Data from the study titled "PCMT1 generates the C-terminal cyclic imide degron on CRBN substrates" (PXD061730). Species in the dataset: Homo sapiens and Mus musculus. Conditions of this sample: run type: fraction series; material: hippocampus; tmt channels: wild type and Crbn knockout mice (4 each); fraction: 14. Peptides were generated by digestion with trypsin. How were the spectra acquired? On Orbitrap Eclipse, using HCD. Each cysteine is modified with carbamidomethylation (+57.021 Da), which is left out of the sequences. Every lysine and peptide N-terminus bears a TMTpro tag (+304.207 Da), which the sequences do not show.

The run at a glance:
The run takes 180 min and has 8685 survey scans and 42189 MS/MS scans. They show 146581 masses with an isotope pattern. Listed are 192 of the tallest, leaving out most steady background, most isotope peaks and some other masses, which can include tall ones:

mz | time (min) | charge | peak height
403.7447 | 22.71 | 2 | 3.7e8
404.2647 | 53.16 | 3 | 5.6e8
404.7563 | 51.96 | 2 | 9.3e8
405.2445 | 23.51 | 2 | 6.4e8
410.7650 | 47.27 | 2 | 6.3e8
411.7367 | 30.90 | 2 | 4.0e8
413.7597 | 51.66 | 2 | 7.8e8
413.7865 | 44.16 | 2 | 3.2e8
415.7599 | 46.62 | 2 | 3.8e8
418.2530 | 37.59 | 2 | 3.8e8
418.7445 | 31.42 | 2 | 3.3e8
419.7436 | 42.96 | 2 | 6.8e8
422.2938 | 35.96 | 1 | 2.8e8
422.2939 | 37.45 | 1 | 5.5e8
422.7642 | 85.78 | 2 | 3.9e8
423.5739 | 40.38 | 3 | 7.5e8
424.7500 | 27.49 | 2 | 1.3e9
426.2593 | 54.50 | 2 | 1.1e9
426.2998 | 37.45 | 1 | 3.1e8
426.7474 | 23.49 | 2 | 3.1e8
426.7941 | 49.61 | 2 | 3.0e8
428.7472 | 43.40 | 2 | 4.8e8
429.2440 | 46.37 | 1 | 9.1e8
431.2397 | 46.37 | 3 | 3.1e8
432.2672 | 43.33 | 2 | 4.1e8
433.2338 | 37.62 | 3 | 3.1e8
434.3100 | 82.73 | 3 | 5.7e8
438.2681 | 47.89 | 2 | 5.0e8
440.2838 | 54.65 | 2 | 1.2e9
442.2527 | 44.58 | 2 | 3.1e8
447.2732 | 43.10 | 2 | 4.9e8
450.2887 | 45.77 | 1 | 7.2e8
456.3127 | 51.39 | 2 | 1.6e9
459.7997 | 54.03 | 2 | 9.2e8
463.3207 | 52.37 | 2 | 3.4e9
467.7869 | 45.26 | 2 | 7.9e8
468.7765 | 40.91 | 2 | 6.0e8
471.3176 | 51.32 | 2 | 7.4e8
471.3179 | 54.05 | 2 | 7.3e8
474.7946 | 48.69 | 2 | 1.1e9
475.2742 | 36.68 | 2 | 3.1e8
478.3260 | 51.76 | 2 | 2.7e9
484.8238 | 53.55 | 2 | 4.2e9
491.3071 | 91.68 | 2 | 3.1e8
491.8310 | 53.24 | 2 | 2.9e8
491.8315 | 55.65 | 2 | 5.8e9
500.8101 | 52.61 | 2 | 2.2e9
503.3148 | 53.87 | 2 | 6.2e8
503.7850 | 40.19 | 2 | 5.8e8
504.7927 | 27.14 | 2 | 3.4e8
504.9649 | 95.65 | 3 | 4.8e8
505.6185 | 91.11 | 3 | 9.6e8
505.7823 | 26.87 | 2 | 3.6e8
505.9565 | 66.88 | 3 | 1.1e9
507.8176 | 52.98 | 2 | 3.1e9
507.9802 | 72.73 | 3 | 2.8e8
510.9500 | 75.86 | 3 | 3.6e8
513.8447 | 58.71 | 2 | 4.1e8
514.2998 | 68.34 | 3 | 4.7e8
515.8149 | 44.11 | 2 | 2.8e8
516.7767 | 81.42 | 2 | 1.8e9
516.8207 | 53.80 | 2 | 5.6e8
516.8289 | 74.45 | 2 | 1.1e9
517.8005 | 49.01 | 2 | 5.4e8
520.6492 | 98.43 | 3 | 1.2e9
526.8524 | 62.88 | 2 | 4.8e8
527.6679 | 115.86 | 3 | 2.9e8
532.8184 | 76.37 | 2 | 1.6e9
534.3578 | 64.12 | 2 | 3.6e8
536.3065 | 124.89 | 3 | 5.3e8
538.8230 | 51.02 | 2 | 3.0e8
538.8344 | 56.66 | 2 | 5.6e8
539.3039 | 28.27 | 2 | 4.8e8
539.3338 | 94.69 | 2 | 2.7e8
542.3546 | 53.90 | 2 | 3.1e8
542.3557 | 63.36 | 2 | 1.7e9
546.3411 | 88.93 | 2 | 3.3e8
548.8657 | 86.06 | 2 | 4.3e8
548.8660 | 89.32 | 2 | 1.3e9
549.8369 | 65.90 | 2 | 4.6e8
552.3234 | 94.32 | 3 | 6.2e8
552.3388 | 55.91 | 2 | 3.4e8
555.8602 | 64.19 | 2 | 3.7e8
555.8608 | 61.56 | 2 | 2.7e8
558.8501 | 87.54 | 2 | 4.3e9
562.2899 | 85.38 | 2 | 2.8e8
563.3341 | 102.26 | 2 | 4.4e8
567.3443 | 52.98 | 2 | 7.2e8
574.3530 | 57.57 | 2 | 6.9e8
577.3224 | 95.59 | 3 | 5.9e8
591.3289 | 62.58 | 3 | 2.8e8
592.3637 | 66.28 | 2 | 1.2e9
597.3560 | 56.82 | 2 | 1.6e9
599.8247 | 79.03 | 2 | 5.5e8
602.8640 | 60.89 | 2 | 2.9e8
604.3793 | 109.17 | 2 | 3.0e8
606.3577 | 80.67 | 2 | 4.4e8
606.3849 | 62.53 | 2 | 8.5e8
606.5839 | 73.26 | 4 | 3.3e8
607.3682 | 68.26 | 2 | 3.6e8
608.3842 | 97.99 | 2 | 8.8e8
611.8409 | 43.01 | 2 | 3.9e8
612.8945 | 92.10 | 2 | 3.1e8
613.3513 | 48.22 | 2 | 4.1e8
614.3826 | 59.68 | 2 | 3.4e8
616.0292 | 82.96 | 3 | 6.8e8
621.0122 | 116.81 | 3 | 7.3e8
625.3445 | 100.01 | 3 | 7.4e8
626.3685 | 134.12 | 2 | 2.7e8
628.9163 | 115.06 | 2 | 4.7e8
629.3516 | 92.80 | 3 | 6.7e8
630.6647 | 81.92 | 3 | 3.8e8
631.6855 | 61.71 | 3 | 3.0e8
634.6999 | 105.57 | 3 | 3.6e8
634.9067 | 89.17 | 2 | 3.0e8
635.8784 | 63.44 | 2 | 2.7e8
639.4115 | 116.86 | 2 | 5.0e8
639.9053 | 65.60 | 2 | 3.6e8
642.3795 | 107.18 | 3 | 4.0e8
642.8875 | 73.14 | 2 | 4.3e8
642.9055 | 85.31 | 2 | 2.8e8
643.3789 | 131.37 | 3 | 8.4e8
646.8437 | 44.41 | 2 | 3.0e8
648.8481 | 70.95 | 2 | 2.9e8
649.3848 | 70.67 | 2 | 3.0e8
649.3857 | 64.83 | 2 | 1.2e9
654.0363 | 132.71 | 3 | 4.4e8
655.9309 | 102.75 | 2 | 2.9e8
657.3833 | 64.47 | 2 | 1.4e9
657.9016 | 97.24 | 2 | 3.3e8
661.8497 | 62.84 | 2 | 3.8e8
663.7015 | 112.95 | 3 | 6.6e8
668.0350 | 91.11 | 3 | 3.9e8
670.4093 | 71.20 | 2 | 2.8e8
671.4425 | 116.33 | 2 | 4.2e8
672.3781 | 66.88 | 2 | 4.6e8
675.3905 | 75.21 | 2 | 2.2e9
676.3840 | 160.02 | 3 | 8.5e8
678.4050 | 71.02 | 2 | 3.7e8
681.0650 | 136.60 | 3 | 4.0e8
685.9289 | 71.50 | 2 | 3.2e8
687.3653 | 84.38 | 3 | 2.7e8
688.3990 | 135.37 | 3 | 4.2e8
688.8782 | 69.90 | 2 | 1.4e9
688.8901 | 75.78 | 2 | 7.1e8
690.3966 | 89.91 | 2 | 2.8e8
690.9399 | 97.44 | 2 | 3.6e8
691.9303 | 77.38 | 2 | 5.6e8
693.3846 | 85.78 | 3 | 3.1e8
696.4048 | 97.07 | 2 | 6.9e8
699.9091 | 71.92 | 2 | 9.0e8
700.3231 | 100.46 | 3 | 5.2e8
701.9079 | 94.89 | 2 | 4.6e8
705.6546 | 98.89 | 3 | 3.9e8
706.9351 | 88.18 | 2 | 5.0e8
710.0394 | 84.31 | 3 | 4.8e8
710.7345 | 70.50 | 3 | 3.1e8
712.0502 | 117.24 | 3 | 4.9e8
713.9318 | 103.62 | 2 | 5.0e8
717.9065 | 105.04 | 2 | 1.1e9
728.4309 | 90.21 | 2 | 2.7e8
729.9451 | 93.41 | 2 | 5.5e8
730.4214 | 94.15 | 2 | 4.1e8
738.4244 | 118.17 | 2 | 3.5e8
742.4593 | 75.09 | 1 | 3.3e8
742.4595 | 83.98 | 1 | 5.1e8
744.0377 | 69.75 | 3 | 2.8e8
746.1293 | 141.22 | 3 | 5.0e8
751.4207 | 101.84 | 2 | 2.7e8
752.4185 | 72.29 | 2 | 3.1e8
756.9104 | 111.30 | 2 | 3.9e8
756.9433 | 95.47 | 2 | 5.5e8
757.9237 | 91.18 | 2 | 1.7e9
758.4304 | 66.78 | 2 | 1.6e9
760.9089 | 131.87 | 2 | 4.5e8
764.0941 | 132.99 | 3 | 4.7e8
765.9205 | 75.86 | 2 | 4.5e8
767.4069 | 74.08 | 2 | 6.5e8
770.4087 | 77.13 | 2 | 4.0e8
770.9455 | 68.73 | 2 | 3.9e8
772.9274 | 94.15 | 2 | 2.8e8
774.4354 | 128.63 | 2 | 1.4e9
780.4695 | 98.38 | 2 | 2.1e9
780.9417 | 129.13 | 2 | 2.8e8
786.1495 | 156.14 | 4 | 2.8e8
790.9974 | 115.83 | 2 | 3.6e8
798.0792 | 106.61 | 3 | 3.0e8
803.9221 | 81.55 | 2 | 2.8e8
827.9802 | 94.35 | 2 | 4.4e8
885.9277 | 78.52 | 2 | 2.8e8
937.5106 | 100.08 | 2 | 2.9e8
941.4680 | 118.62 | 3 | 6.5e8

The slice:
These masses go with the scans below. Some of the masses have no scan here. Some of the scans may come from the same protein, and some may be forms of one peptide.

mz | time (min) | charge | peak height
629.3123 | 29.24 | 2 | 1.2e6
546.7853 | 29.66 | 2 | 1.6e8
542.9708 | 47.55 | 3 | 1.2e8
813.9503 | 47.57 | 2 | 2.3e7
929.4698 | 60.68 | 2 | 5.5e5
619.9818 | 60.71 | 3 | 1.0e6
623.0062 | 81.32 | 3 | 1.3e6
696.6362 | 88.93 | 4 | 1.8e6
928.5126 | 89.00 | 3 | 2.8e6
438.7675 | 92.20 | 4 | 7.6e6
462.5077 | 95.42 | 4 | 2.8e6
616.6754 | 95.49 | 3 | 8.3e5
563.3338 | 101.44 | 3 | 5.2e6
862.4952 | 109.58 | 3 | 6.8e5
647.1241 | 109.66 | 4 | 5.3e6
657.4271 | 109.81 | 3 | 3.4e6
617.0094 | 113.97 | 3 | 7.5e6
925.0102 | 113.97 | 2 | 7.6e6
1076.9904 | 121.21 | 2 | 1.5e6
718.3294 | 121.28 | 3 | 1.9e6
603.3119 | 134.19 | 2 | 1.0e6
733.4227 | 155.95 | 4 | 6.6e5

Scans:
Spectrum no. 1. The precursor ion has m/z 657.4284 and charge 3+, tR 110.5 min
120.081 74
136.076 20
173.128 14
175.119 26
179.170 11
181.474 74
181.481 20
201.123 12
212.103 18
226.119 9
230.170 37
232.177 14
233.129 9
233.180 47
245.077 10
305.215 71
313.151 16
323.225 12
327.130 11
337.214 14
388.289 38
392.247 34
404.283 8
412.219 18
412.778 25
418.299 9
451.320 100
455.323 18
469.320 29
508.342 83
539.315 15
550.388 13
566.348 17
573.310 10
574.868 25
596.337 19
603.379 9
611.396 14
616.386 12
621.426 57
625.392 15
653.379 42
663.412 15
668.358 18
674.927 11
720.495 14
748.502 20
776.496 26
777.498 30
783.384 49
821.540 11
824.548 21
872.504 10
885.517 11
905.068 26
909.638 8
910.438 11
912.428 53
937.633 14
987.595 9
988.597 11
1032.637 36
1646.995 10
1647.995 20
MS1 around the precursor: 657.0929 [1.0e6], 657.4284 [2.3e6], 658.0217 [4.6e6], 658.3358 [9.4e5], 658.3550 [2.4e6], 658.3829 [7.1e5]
Peak assignments: none made
Suggested sequence: none found
Seems to contain ions of: SKLPNTVLGK, 3+, precursor 657.09. Ions: 451.32 (y1+) | 508.34 (y2+) | 621.43 (y3+) | 720.50 (y4+) | 821.54 (y5+) | 824.55 (b2+) | 937.63 (b3+) | 1032.64 (y7+)

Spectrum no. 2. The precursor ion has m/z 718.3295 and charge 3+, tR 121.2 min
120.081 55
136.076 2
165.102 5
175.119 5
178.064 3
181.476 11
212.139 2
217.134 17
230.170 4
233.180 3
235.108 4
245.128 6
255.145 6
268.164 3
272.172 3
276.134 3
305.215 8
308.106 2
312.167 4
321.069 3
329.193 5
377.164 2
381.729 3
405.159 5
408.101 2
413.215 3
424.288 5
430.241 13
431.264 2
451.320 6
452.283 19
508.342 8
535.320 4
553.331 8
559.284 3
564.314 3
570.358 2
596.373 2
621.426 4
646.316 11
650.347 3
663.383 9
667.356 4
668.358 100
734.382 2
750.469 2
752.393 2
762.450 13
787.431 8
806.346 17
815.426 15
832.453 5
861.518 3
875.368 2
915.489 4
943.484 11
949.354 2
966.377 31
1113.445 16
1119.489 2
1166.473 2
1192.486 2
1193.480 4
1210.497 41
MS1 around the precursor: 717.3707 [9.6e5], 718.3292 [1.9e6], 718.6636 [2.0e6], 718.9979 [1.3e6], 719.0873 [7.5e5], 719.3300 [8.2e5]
Peak assignments: 120.08 (Imm-F) | 165.10 (y3++) | 175.12 (y1+) | 217.13 (internal PF-CO) | 245.13 (internal PF) | 255.15 (y2-NH3+) | 272.17 (y2+) | 276.13 (internal FQ) | 305.22 (cleaved tag) | 308.11 (internal FC) | 312.17 (y3-NH3+) | 321.07 (internal CC) | 329.19 (y3+) | 405.16 (internal PFC) | 408.10 (internal CCS) | 413.22 (y4-NH3+) | 424.29 (a1+) | 430.24 (y4+) | 452.28 (b1+) | 535.32 (b2-H2O+) | 553.33 (b2+) | 559.28 (y5+) | 646.32 (y6+) | 650.35 (b3-H2O+) | 668.36 (b3+) | 787.43 (a4+) | 806.35 (y7+) | 815.43 (b4+) | 915.49 (a5+) | 943.48 (b5+) | 949.35 (y8-NH3+) | 966.38 (y8+) | 1113.45 (y9+) | 1192.49 (y10-H2O+) | 1193.48 (y10-NH3+) | 1210.50 (y10+)
Suggested sequence: FTDFQPFCCSETGPR, probability 99%
From: Serine/threonine-protein phosphatase 6 regulatory subunit 2 (Ppp6r2, Q8R3Q2)

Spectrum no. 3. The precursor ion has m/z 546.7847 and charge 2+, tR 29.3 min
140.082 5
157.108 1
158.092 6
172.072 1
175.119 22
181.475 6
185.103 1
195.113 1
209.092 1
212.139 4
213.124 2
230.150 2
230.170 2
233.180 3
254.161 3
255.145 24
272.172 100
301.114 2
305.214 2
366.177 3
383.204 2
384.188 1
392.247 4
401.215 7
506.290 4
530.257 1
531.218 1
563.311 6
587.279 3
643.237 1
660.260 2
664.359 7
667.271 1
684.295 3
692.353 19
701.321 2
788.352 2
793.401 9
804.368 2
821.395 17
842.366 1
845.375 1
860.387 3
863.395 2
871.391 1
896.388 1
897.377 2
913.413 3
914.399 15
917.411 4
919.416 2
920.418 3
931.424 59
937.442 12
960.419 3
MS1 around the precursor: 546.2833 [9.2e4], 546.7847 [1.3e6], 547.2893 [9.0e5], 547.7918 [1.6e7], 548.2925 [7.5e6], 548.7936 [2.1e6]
Peak assignments: 157.11 (y1-H2O+) | 158.09 (y1-NH3+) | 172.07 (internal NG) | 175.12 (y1+) | 254.16 (y2-H2O+) | 255.15 (y2-NH3+) | 272.17 (y2+) | 301.11 (internal NGE) | 305.21 (cleaved tag) | 383.20 (y3-H2O+) | 384.19 (y3-NH3+) | 392.25 (b1+) | 401.22 (y3+) | 506.29 (b2+) | 530.26 (y4+) | 563.31 (b3+) | 587.28 (y5+) | 664.36 (a4+) | 684.30 (y6-NH3+) | 692.35 (b4+) | 701.32 (y6+) | 793.40 (a5+) | 804.37 (b5-NH3+) | 821.40 (b5+)
Suggested sequence: SNGEEPR, probability 99%
From: Excitatory amino acid transporter 1 (Slc1a3, P56564) (or a close relative)

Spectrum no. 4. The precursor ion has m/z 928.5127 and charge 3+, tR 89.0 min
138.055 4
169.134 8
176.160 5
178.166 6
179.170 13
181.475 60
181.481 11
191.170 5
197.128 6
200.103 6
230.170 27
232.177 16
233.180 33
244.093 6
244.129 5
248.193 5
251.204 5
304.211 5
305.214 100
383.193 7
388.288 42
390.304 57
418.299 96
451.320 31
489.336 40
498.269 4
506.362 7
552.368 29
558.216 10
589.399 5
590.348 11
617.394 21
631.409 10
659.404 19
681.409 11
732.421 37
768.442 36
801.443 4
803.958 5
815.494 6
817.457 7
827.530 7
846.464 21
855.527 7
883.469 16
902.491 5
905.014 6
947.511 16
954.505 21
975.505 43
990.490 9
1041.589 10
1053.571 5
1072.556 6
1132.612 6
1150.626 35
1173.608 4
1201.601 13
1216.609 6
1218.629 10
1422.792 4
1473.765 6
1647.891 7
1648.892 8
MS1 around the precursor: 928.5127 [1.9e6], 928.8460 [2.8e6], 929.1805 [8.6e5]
Peak assignments: 169.13 (internal PV-CO) | 197.13 (internal PV) | 200.10 (internal AQ) | 244.09 (internal QD) | 305.21 (cleaved tag) | 383.19 (internal PVAD) | 390.30 (a1+) | 418.30 (b1+) | 451.32 (y1+) | 489.34 (b2+) | 552.37 (y2+) | 589.40 (a3+) | 617.39 (b3+) | 659.40 (internal PEK) | 681.41 (y3+) | 732.42 (b4+) | 768.44 (y4+) | 817.46 (b9++) | 846.46 (b5+) | 855.53 (internal PEKPV) | 883.47 (y5+) | 905.01 (y11++) | 947.51 (a6+) | 954.51 (y6+) | 975.51 (b6+) | 1053.57 (y7+) | 1072.56 (b7+) | 1132.61 (y8-H2O+) | 1150.63 (y8+) | 1173.61 (a8+) | 1201.60 (b8+)
Suggested sequence: IAQDNEPEKPVADSETK, probability 99%
From: Excitatory amino acid transporter 1 (Slc1a3, P56564)

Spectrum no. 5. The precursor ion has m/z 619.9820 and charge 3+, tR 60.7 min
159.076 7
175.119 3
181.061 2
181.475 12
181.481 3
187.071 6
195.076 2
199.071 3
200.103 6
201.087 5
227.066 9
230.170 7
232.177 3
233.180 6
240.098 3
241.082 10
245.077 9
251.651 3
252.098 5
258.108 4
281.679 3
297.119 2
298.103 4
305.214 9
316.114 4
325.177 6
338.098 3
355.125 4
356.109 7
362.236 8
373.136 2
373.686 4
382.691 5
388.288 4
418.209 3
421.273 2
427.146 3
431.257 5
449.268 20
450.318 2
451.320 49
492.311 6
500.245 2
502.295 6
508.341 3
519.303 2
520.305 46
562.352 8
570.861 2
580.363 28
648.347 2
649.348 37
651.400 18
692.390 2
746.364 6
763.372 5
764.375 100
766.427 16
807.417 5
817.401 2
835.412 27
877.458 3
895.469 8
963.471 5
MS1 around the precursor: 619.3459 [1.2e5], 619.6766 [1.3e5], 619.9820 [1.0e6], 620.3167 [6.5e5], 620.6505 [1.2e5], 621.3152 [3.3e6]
Peak assignments: 159.08 (internal SA) | 187.07 (internal DA) | 200.10 (internal AQ) | 201.09 (internal AE) | 227.07 (internal ED-H2O) | 240.10 (internal QE-H2O) | 245.08 (internal ED) | 258.11 (internal QE) | 281.68 (y2-H2O++) | 298.10 (internal AED-H2O) | 305.21 (cleaved tag) | 316.11 (internal AED) | 355.13 (internal QED-H2O) | 362.24 (b1+) | 373.14 (internal QED) | 421.27 (a2+) | 431.26 (b2-H2O+) | 449.27 (b2+) | 451.32 (y1+) | 492.31 (a3+) | 502.30 (b3-H2O+) | 520.31 (b3+) | 562.35 (y2-H2O+) | 580.36 (y2+) | 649.35 (b4+) | 651.40 (y3+) | 746.36 (b5-H2O+) | 764.38 (b5+) | 766.43 (y4+) | 807.42 (a6+) | 817.40 (b6-H2O+) | 835.41 (b6+) | 877.46 (y5-H2O+) | 895.47 (y5+) | 963.47 (b7+)
Suggested sequence: GSAEDAQEDAEK, probability 99%
From: Protein CLEC16A (Clec16a, Q80U30)

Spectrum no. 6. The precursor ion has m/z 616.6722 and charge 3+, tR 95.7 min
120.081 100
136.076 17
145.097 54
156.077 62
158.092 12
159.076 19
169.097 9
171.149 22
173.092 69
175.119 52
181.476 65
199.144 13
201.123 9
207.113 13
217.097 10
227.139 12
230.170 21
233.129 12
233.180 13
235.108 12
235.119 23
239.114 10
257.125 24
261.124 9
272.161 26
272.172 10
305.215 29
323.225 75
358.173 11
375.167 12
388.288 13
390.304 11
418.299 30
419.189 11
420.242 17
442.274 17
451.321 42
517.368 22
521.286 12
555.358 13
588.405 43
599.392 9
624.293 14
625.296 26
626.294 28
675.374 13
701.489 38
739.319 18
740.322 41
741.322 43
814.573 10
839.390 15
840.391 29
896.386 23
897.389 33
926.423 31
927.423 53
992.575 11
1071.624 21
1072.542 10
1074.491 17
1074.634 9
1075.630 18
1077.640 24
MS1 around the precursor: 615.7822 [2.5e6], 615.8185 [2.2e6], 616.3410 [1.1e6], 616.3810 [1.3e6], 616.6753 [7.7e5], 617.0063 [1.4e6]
Peak assignments: 158.09 (y1-NH3+) | 175.12 (y1+) | 305.22 (cleaved tag) | 390.30 (a1+) | 418.30 (b1+) | 419.19 (y3+) | 517.37 (b2+) | 588.41 (b3+) | 701.49 (b4+) | 814.57 (b5+) | 896.39 (y7+) | 897.39 (y7+ isotope)
Suggested sequence: LVALIHPHQDEDR picked at isotope +1, probability 45%; or IVALIHPHQDEDR picked at isotope +1, probability 45%
Mass alone cannot separate the I and L versions.
From: Serine/threonine-protein phosphatase 6 regulatory subunit 2 (Ppp6r2, Q8R3Q2)

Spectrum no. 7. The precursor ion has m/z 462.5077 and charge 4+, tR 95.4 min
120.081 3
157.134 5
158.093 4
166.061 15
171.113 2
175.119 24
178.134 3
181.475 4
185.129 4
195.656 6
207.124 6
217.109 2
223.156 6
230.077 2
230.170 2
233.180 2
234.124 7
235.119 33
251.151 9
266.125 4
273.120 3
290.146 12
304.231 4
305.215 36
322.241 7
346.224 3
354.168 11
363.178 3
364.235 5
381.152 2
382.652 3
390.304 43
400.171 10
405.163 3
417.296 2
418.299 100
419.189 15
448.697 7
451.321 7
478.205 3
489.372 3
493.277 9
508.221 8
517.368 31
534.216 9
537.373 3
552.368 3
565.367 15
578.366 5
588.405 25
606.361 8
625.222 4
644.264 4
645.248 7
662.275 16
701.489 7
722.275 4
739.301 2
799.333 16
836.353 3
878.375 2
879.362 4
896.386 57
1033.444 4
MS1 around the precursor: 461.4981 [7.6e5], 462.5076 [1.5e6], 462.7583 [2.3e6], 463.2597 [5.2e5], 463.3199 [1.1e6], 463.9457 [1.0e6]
Peak assignments: 157.13 (internal AL-CO) | 158.09 (y1-NH3+) | 171.11 (internal VA) | 175.12 (y1+) | 185.13 (internal AL) | 207.12 (internal HP-CO) | 223.16 (internal IH-CO) | 235.12 (internal HP) | 251.15 (internal IH) | 266.13 (internal HQ) | 273.12 (y2-NH3+) | 290.15 (y2+) | 305.22 (cleaved tag) | 363.18 (internal PHQ) | 364.24 (internal LIH) | 381.15 (internal HQD) | 390.30 (a1+) | 400.17 (y6++) | 418.30 (b1+) | 419.19 (y3+) | 448.70 (y7++) | 478.21 (internal PHQD) | 489.37 (a2+) | 508.22 (y8-H2O++) | 517.37 (b2+) | 534.22 (y4+) | 588.41 (b3+) | 644.26 (y5-H2O+) | 645.25 (y5-NH3+) | 662.28 (y5+) | 701.49 (b4+) | 722.28 (internal PHQDED) | 799.33 (y6+) | 878.38 (y7-H2O+) | 879.36 (y7-NH3+) | 896.39 (y7+) | 1033.44 (y8+)
Suggested sequence: LVALIHPHQDEDR, probability 50%; or IVALIHPHQDEDR, probability 50%
Mass alone cannot separate the I and L versions.
From: Serine/threonine-protein phosphatase 6 regulatory subunit 2 (Ppp6r2, Q8R3Q2)

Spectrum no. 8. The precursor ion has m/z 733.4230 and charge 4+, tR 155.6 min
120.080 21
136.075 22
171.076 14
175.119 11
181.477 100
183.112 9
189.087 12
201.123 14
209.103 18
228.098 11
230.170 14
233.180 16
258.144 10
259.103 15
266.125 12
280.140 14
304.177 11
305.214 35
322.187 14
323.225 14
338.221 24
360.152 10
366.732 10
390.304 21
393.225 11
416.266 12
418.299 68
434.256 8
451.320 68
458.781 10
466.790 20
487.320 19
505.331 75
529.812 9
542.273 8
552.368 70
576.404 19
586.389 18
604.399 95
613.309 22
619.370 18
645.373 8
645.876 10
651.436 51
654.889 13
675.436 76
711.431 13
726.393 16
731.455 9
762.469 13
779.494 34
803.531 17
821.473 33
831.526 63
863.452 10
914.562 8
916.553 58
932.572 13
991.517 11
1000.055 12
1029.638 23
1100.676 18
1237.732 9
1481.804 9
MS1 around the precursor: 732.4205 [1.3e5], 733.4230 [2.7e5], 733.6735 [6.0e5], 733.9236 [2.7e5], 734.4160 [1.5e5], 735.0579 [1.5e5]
Peak assignments: 136.08 (Imm-Y) | 171.08 (internal TS-H2O) | 183.11 (internal VT-H2O) | 189.09 (internal TS) | 201.12 (internal VT) | 209.10 (internal AH) | 258.14 (internal SVA) | 259.10 (internal SGN) | 266.13 (internal HQ) | 280.14 (internal AHA) | 305.21 (cleaved tag) | 322.19 (internal LAH) | 360.15 (internal TSGN) | 390.30 (a1+) | 393.23 (internal LAHA) | 418.30 (b1+) | 451.32 (y1+) | 458.78 (y5++) | 487.32 (b2-H2O+) | 505.33 (b2+) | 552.37 (y2+) | 576.40 (a3+) | 586.39 (b3-H2O+) | 604.40 (b3+) | 619.37 (y8++) | 651.44 (y3+) | 654.89 (y9++) | 675.44 (b4+) | 711.43 (y10++) | 762.47 (y4-NH3+) | 779.49 (y4+) | 803.53 (a6+) | 821.47 (y12++) | 831.53 (b6+) | 914.56 (b7-H2O+) | 916.55 (y5+) | 932.57 (b7+) | 1000.06 (y16++) | 1029.64 (y6+) | 1100.68 (y7+) | 1237.73 (y8+)
Suggested sequence: ISVAGVTSGNVGYLAHAIHQVTK, probability 99%
From: Aspartate aminotransferase, mitochondrial (Got2, P05202)

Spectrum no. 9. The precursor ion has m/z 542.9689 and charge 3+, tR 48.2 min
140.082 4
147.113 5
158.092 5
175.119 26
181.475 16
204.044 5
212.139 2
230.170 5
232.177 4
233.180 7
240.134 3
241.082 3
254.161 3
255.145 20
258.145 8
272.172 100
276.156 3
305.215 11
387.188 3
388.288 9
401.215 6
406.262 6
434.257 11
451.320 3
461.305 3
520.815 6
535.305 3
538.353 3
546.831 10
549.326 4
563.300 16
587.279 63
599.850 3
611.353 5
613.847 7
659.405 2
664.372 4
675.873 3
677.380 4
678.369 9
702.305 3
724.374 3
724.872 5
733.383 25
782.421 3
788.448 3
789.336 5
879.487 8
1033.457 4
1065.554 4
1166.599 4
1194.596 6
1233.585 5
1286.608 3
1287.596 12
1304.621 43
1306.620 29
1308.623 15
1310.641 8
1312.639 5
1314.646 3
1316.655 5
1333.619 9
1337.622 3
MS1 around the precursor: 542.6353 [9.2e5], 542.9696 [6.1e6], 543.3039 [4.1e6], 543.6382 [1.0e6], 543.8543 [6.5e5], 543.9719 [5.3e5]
Against scan 3, the neutral mass is about 534.33 Da heavier. The peaks in common include scan 3's y1+, y2+, y3+ and y5+.
Peak assignments: 158.09 (y1-NH3+) | 175.12 (y1+) | 254.16 (y2-H2O+) | 255.15 (y2-NH3+) | 272.17 (y2+) | 305.22 (cleaved tag) | 401.22 (y3+) | 406.26 (b1+) | 520.82 (b4++) | 549.33 (b5++) | 587.28 (y5+) | 613.85 (b6++) | 678.37 (b7++) | 702.31 (y6+) | 789.34 (y7+)
Suggested sequence: TKSN[Deamidated]GEEPR, probability 99%
From: Excitatory amino acid transporter 1 (Slc1a3, P56564)

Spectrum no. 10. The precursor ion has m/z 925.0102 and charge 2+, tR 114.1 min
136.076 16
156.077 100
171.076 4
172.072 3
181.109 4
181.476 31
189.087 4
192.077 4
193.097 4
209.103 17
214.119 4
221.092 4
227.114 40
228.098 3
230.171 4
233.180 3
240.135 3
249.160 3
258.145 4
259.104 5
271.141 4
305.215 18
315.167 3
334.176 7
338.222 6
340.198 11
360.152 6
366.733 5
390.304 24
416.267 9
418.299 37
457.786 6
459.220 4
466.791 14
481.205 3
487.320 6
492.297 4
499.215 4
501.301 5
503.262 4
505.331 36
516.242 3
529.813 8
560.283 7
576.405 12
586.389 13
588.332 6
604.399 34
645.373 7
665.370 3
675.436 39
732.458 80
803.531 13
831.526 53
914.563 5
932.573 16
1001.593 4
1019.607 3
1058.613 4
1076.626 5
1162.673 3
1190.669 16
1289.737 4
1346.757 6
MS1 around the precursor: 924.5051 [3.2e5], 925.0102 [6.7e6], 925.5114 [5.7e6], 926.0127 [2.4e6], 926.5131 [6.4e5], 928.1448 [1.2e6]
Compared with scan 8, the neutral mass is about 1081.66 Da lighter. The peaks in common include that scan's b1+, b2+, b3+, b4+, b6+ and b7+. Shifted by that mass: scan 8's y8+ to 156.08 (y1+ here).
Peak assignments: 136.08 (Imm-Y) | 156.08 (y1+) | 171.08 (internal TS-H2O) | 172.07 (internal GN) | 189.09 (internal TS) | 193.10 (internal GY-CO) | 209.10 (y2-H2O+) | 214.12 (internal NV) | 221.09 (internal GY) | 227.11 (y2+) | 240.14 (internal SVA-H2O) | 258.15 (internal SVA) | 259.10 (internal SGN) | 271.14 (internal GNV) | 305.22 (cleaved tag) | 315.17 (internal SVAG) | 334.18 (internal GYL) | 340.20 (y3+) | 360.15 (internal TSGN) | 390.30 (a1+) | 418.30 (b1+) | 487.32 (b2-H2O+) | 503.26 (y4+) | 505.33 (b2+) | 560.28 (y5+) | 576.41 (a3+) | 586.39 (b3-H2O+) | 604.40 (b3+) | 675.44 (b4+) | 732.46 (b5+) | 803.53 (a6+) | 831.53 (b6+) | 914.56 (b7-H2O+) | 932.57 (b7+) | 1001.59 (b8-H2O+) | 1019.61 (b8+) | 1058.61 (b9-H2O+) | 1076.63 (b9+) | 1162.67 (a10+) | 1190.67 (b10+) | 1289.74 (b11+) | 1346.76 (b12+)
Suggested sequence: ISVAGVTSGNVGYLAH, probability 99%
From: Aspartate aminotransferase, mitochondrial (Got2, P05202)

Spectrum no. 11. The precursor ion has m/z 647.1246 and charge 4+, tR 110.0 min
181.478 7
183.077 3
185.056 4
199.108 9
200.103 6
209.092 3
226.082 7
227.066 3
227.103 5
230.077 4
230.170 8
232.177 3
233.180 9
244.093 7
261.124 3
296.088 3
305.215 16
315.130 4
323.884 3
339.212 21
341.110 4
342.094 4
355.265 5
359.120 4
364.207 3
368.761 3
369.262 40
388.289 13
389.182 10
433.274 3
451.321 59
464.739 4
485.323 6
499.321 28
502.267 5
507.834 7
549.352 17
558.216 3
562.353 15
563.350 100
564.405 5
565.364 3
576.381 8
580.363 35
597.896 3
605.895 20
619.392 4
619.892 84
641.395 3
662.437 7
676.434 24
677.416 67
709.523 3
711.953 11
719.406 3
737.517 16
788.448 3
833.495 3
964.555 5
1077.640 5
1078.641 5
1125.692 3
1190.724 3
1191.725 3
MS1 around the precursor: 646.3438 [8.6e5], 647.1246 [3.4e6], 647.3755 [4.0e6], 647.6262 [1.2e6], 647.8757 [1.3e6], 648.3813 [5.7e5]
Peak assignments: 199.11 (internal EP-CO) | 200.10 (internal AQ) | 209.09 (internal EP-H2O) | 227.10 (internal EP) | 230.08 (internal DN) | 244.09 (internal QD) | 261.12 (internal PY) | 305.22 (cleaved tag) | 315.13 (internal AQD) | 339.21 (y3++) | 341.11 (internal DNE-H2O) | 359.12 (internal DNE) | 369.26 (b1++) | 389.18 (internal PYQ) | 451.32 (y1+) | 499.32 (b3++) | 502.27 (internal PYQL) | 562.35 (y2-H2O+) | 563.35 (b4++) | 580.36 (y2+) | 619.89 (b5++) | 676.43 (b6++) | 677.42 (y3+) | 709.52 (a1+) | 711.95 (b7++) | 737.52 (b1+) | 788.45 (y4-H2O+) | 833.50 (b9++) | 1125.69 (b4+)
Suggested sequence: KPYQLIAQDNEPEK, probability 99%
From: Excitatory amino acid transporter 1 (Slc1a3, P56564)

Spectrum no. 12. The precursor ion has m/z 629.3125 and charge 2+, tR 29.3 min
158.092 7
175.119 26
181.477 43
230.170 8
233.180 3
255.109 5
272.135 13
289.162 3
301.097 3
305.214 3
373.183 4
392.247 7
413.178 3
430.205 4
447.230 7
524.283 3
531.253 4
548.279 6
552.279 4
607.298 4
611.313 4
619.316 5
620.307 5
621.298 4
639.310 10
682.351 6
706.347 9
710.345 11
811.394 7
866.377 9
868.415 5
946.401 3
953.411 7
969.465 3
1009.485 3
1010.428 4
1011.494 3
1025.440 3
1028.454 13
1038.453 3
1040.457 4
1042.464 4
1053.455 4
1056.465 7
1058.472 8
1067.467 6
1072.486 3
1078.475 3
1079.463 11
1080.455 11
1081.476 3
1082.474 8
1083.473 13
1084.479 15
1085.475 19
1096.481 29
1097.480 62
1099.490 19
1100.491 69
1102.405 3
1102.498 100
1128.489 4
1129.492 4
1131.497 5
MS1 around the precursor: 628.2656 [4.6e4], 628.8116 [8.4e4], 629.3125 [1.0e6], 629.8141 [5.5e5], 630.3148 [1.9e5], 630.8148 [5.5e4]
Peak assignments: 158.09 (y1-NH3+) | 175.12 (y1+) | 272.14 (y2-NH3+) | 289.16 (y2+) | 305.21 (cleaved tag) | 373.18 (y3-NH3+) | 392.25 (b1+) | 430.21 (y4-NH3+) | 447.23 (y4+) | 524.28 (a2+) | 531.25 (y5-NH3+) | 548.28 (y5+) | 552.28 (b2+) | 611.31 (a3+) | 619.32 (y6+) | 620.31 (prec-H2O++) | 621.30 (b3-H2O+) | 639.31 (b3+) | 682.35 (a4+) | 706.35 (y7+) | 710.35 (b4+) | 811.39 (b5+) | 866.38 (y8+) | 868.42 (b6+) | 969.47 (b7+)
Suggested sequence: SCSATGTNR, probability 99%
From: Protease 1 (P15636, Achromobacter lyticus), a common contaminant

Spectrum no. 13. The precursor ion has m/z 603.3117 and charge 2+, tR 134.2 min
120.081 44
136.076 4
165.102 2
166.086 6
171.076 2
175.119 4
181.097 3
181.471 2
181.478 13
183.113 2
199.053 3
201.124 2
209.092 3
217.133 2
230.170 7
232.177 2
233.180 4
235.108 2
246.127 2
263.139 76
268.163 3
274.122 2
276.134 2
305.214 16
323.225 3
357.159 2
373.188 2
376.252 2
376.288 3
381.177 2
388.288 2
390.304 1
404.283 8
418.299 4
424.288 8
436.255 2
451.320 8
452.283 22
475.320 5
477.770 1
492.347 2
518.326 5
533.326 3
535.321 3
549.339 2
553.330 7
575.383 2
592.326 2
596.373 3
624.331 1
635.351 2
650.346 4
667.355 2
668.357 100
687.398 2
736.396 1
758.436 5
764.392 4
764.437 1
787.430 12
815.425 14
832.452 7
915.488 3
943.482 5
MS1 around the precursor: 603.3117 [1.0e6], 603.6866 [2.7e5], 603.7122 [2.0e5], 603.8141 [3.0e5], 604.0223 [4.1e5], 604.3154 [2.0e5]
Relative to scan 2, the neutral mass is about 947.36 Da lighter. Recurring here: that scan's b1+, b2+, b3+, b4+ and b5+. Moved by the same mass: scan 2's y9+ to 166.09 (y1+ here), y10+ to 263.14 (y2+ here).
Peak assignments: 120.08 (Imm-F) | 166.09 (y1+) | 263.14 (y2+) | 276.13 (internal FQ) | 305.21 (cleaved tag) | 373.19 (y3-H2O+) | 424.29 (a1+) | 452.28 (b1+) | 535.32 (b2-H2O+) | 553.33 (b2+) | 650.35 (b3-H2O+) | 668.36 (b3+) | 787.43 (a4+) | 815.43 (b4+) | 915.49 (a5+) | 943.48 (b5+)
Suggested sequence: FTDFQPF, probability 98%
From: Serine/threonine-protein phosphatase 6 regulatory subunit 2 (Ppp6r2, Q8R3Q2)

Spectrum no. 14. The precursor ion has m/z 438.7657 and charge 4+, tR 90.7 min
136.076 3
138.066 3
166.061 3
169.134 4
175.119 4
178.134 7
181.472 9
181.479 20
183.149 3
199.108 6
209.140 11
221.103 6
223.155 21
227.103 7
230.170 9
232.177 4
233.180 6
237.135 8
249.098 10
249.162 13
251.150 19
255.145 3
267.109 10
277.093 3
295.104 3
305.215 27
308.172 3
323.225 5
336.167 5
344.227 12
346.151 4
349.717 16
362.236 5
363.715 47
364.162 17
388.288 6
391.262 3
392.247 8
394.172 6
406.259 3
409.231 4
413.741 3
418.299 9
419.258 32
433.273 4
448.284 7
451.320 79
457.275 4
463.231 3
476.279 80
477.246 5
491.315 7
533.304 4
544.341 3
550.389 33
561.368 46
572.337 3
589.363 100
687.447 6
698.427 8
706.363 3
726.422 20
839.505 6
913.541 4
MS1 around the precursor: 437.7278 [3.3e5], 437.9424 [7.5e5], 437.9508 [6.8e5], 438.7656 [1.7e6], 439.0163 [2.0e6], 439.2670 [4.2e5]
Peak assignments: 199.11 (internal PE-CO) | 209.14 (internal HV-CO) | 223.16 (internal LH-CO) | 227.10 (internal PE) | 237.14 (internal HV) | 249.10 (internal EH-H2O) | 251.15 (internal LH) | 267.11 (internal EH) | 305.22 (cleaved tag) | 308.17 (internal GLH) | 344.23 (y3++) | 346.15 (internal PEH-H2O) | 363.72 (b4++) | 364.16 (internal PEH) | 391.26 (a1+) | 419.26 (b1+) | 448.28 (a2+) | 451.32 (y1+) | 457.28 (y5++) | 463.23 (internal PEHV) | 476.28 (b2+) | 477.25 (internal HLPE) | 533.30 (b7++) | 550.39 (y2+) | 561.37 (a3+) | 572.34 (b3-NH3+) | 589.36 (b3+) | 687.45 (y3+) | 698.43 (a4+) | 726.42 (b4+) | 839.51 (b5+) | 913.54 (y5+)
Suggested sequence: NGLHLPEHVK, probability 99%
From: Neurolysin, mitochondrial (Nln, Q91YP2)

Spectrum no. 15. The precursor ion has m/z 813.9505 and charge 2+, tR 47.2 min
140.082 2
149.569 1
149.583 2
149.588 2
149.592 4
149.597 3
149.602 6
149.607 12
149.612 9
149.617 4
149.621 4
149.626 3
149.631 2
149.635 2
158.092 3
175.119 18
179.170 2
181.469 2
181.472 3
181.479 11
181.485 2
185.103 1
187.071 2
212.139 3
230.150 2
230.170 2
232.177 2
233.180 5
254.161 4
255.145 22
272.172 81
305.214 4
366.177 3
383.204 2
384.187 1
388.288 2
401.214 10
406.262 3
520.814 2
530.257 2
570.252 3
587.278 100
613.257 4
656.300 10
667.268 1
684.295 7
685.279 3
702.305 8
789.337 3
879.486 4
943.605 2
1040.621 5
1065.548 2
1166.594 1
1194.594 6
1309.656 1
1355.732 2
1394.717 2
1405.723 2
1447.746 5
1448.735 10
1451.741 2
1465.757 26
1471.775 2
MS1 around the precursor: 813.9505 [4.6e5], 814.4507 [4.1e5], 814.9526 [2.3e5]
The same neutral mass as scan 9, in a different charge state. Shared peaks include that scan's b1+, b4++, y1+, y2+, y3+, y5+, y6+ and y7+.
Peak assignments: 158.09 (y1-NH3+) | 175.12 (y1+) | 187.07 (internal GE) | 254.16 (y2-H2O+) | 255.15 (y2-NH3+) | 272.17 (y2+) | 305.21 (cleaved tag) | 383.20 (y3-H2O+) | 384.19 (y3-NH3+) | 401.21 (y3+) | 406.26 (b1+) | 520.81 (b4++) | 530.26 (y4+) | 570.25 (y5-NH3+) | 587.28 (y5+) | 684.30 (y6-H2O+) | 685.28 (y6-NH3+) | 702.31 (y6+) | 789.34 (y7+) | 1040.62 (b4+) | 1355.73 (b7+)
Suggested sequence: TKSN[Deamidated]GEEPR, probability 99%
From: Excitatory amino acid transporter 1 (Slc1a3, P56564)

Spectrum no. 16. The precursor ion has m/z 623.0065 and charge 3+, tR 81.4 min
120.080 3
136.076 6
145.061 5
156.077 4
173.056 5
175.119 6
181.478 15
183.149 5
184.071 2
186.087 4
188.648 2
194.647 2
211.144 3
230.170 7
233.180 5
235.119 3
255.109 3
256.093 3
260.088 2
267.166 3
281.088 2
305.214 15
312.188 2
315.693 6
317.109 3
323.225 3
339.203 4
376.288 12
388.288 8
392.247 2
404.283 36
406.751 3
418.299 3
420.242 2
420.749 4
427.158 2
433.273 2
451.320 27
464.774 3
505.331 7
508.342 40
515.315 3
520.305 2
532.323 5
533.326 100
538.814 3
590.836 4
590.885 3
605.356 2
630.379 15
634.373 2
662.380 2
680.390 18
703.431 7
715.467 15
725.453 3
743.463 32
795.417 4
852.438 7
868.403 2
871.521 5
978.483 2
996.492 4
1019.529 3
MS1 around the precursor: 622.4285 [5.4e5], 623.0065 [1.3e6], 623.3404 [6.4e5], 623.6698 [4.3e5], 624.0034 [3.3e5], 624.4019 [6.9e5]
Peak assignments: 145.06 (internal GS) | 173.06 (internal GD) | 183.15 (internal PL-CO) | 186.09 (internal QG) | 211.14 (internal PL) | 260.09 (internal SGD) | 305.21 (cleaved tag) | 312.19 (y3++) | 317.11 (internal GSGD) | 339.20 (internal PLQ) | 376.29 (a1+) | 404.28 (b1+) | 451.32 (y1+) | 505.33 (a2+) | 508.34 (y2+) | 515.32 (b2-H2O+) | 533.33 (b2+) | 605.36 (y3-H2O+) | 630.38 (b3+) | 662.38 (y4-H2O+) | 680.39 (y4+) | 715.47 (a4+) | 725.45 (b4-H2O+) | 743.46 (b4+) | 795.42 (y5+) | 852.44 (y6+) | 871.52 (b5+) | 978.48 (y8-H2O+) | 996.49 (y8+)
Suggested sequence: VEPLQGSGDGN[Deamidated]GK, probability 98%
From: Serine/threonine-protein phosphatase 6 regulatory subunit 2 (Ppp6r2, Q8R3Q2)

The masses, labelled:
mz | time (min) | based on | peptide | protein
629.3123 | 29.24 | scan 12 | SCSATGTNR | Protease 1 (P15636) of Achromobacter lyticus, a contaminant
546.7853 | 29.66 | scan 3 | SNGEEPR | Slc1a3 (or a close relative)
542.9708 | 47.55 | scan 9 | TKSN[Deamidated]GEEPR | Slc1a3
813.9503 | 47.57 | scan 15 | TKSN[Deamidated]GEEPR | Slc1a3
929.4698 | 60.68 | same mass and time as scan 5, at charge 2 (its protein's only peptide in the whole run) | GSAEDAQEDAEK | Clec16a (rests on one peptide)
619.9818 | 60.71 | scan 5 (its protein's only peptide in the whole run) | GSAEDAQEDAEK | Clec16a (rests on one peptide)
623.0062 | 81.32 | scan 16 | VEPLQGSGDGN[Deamidated]GK | Ppp6r2
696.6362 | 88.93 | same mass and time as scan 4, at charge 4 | IAQDNEPEKPVADSETK | Slc1a3
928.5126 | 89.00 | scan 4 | IAQDNEPEKPVADSETK | Slc1a3
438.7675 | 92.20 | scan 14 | NGLHLPEHVK | Nln
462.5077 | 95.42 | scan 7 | LVALIHPHQDEDR (I or L uncertain) | Ppp6r2
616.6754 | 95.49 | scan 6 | LVALIHPHQDEDR picked at isotope +1 (I or L uncertain) | Ppp6r2
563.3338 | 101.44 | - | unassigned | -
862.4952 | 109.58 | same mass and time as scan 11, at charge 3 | KPYQLIAQDNEPEK | Slc1a3
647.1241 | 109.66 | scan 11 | KPYQLIAQDNEPEK | Slc1a3
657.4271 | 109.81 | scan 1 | unassigned | -
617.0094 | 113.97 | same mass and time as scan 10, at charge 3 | ISVAGVTSGNVGYLAH | Got2
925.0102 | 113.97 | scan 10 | ISVAGVTSGNVGYLAH | Got2
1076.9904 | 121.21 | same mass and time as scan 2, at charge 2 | FTDFQPFCCSETGPR | Ppp6r2
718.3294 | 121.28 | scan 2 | FTDFQPFCCSETGPR | Ppp6r2
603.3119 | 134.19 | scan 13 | FTDFQPF | Ppp6r2
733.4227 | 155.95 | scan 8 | ISVAGVTSGNVGYLAHAIHQVTK | Got2

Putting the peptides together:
- Scans 2, 6, 7, 13 and 16: 4 peptides of Serine/threonine-protein phosphatase 6 regulatory subunit 2 (Ppp6r2, Q8R3Q2). These scans cover residues 195-207, 417-429 and 729-743 of its 923 residues.
- Scans 3, 4, 9, 11 and 15: 4 peptides of Excitatory amino acid transporter 1 (Slc1a3, P56564). These scans cover residues 2-10 and 521-542 of its 543 residues. 1 of the peptides could also come from a close relative.
- Scans 8 and 10: 2 peptides of Aspartate aminotransferase, mitochondrial (Got2, P05202). These scans cover residues 408-430 of its 430 residues.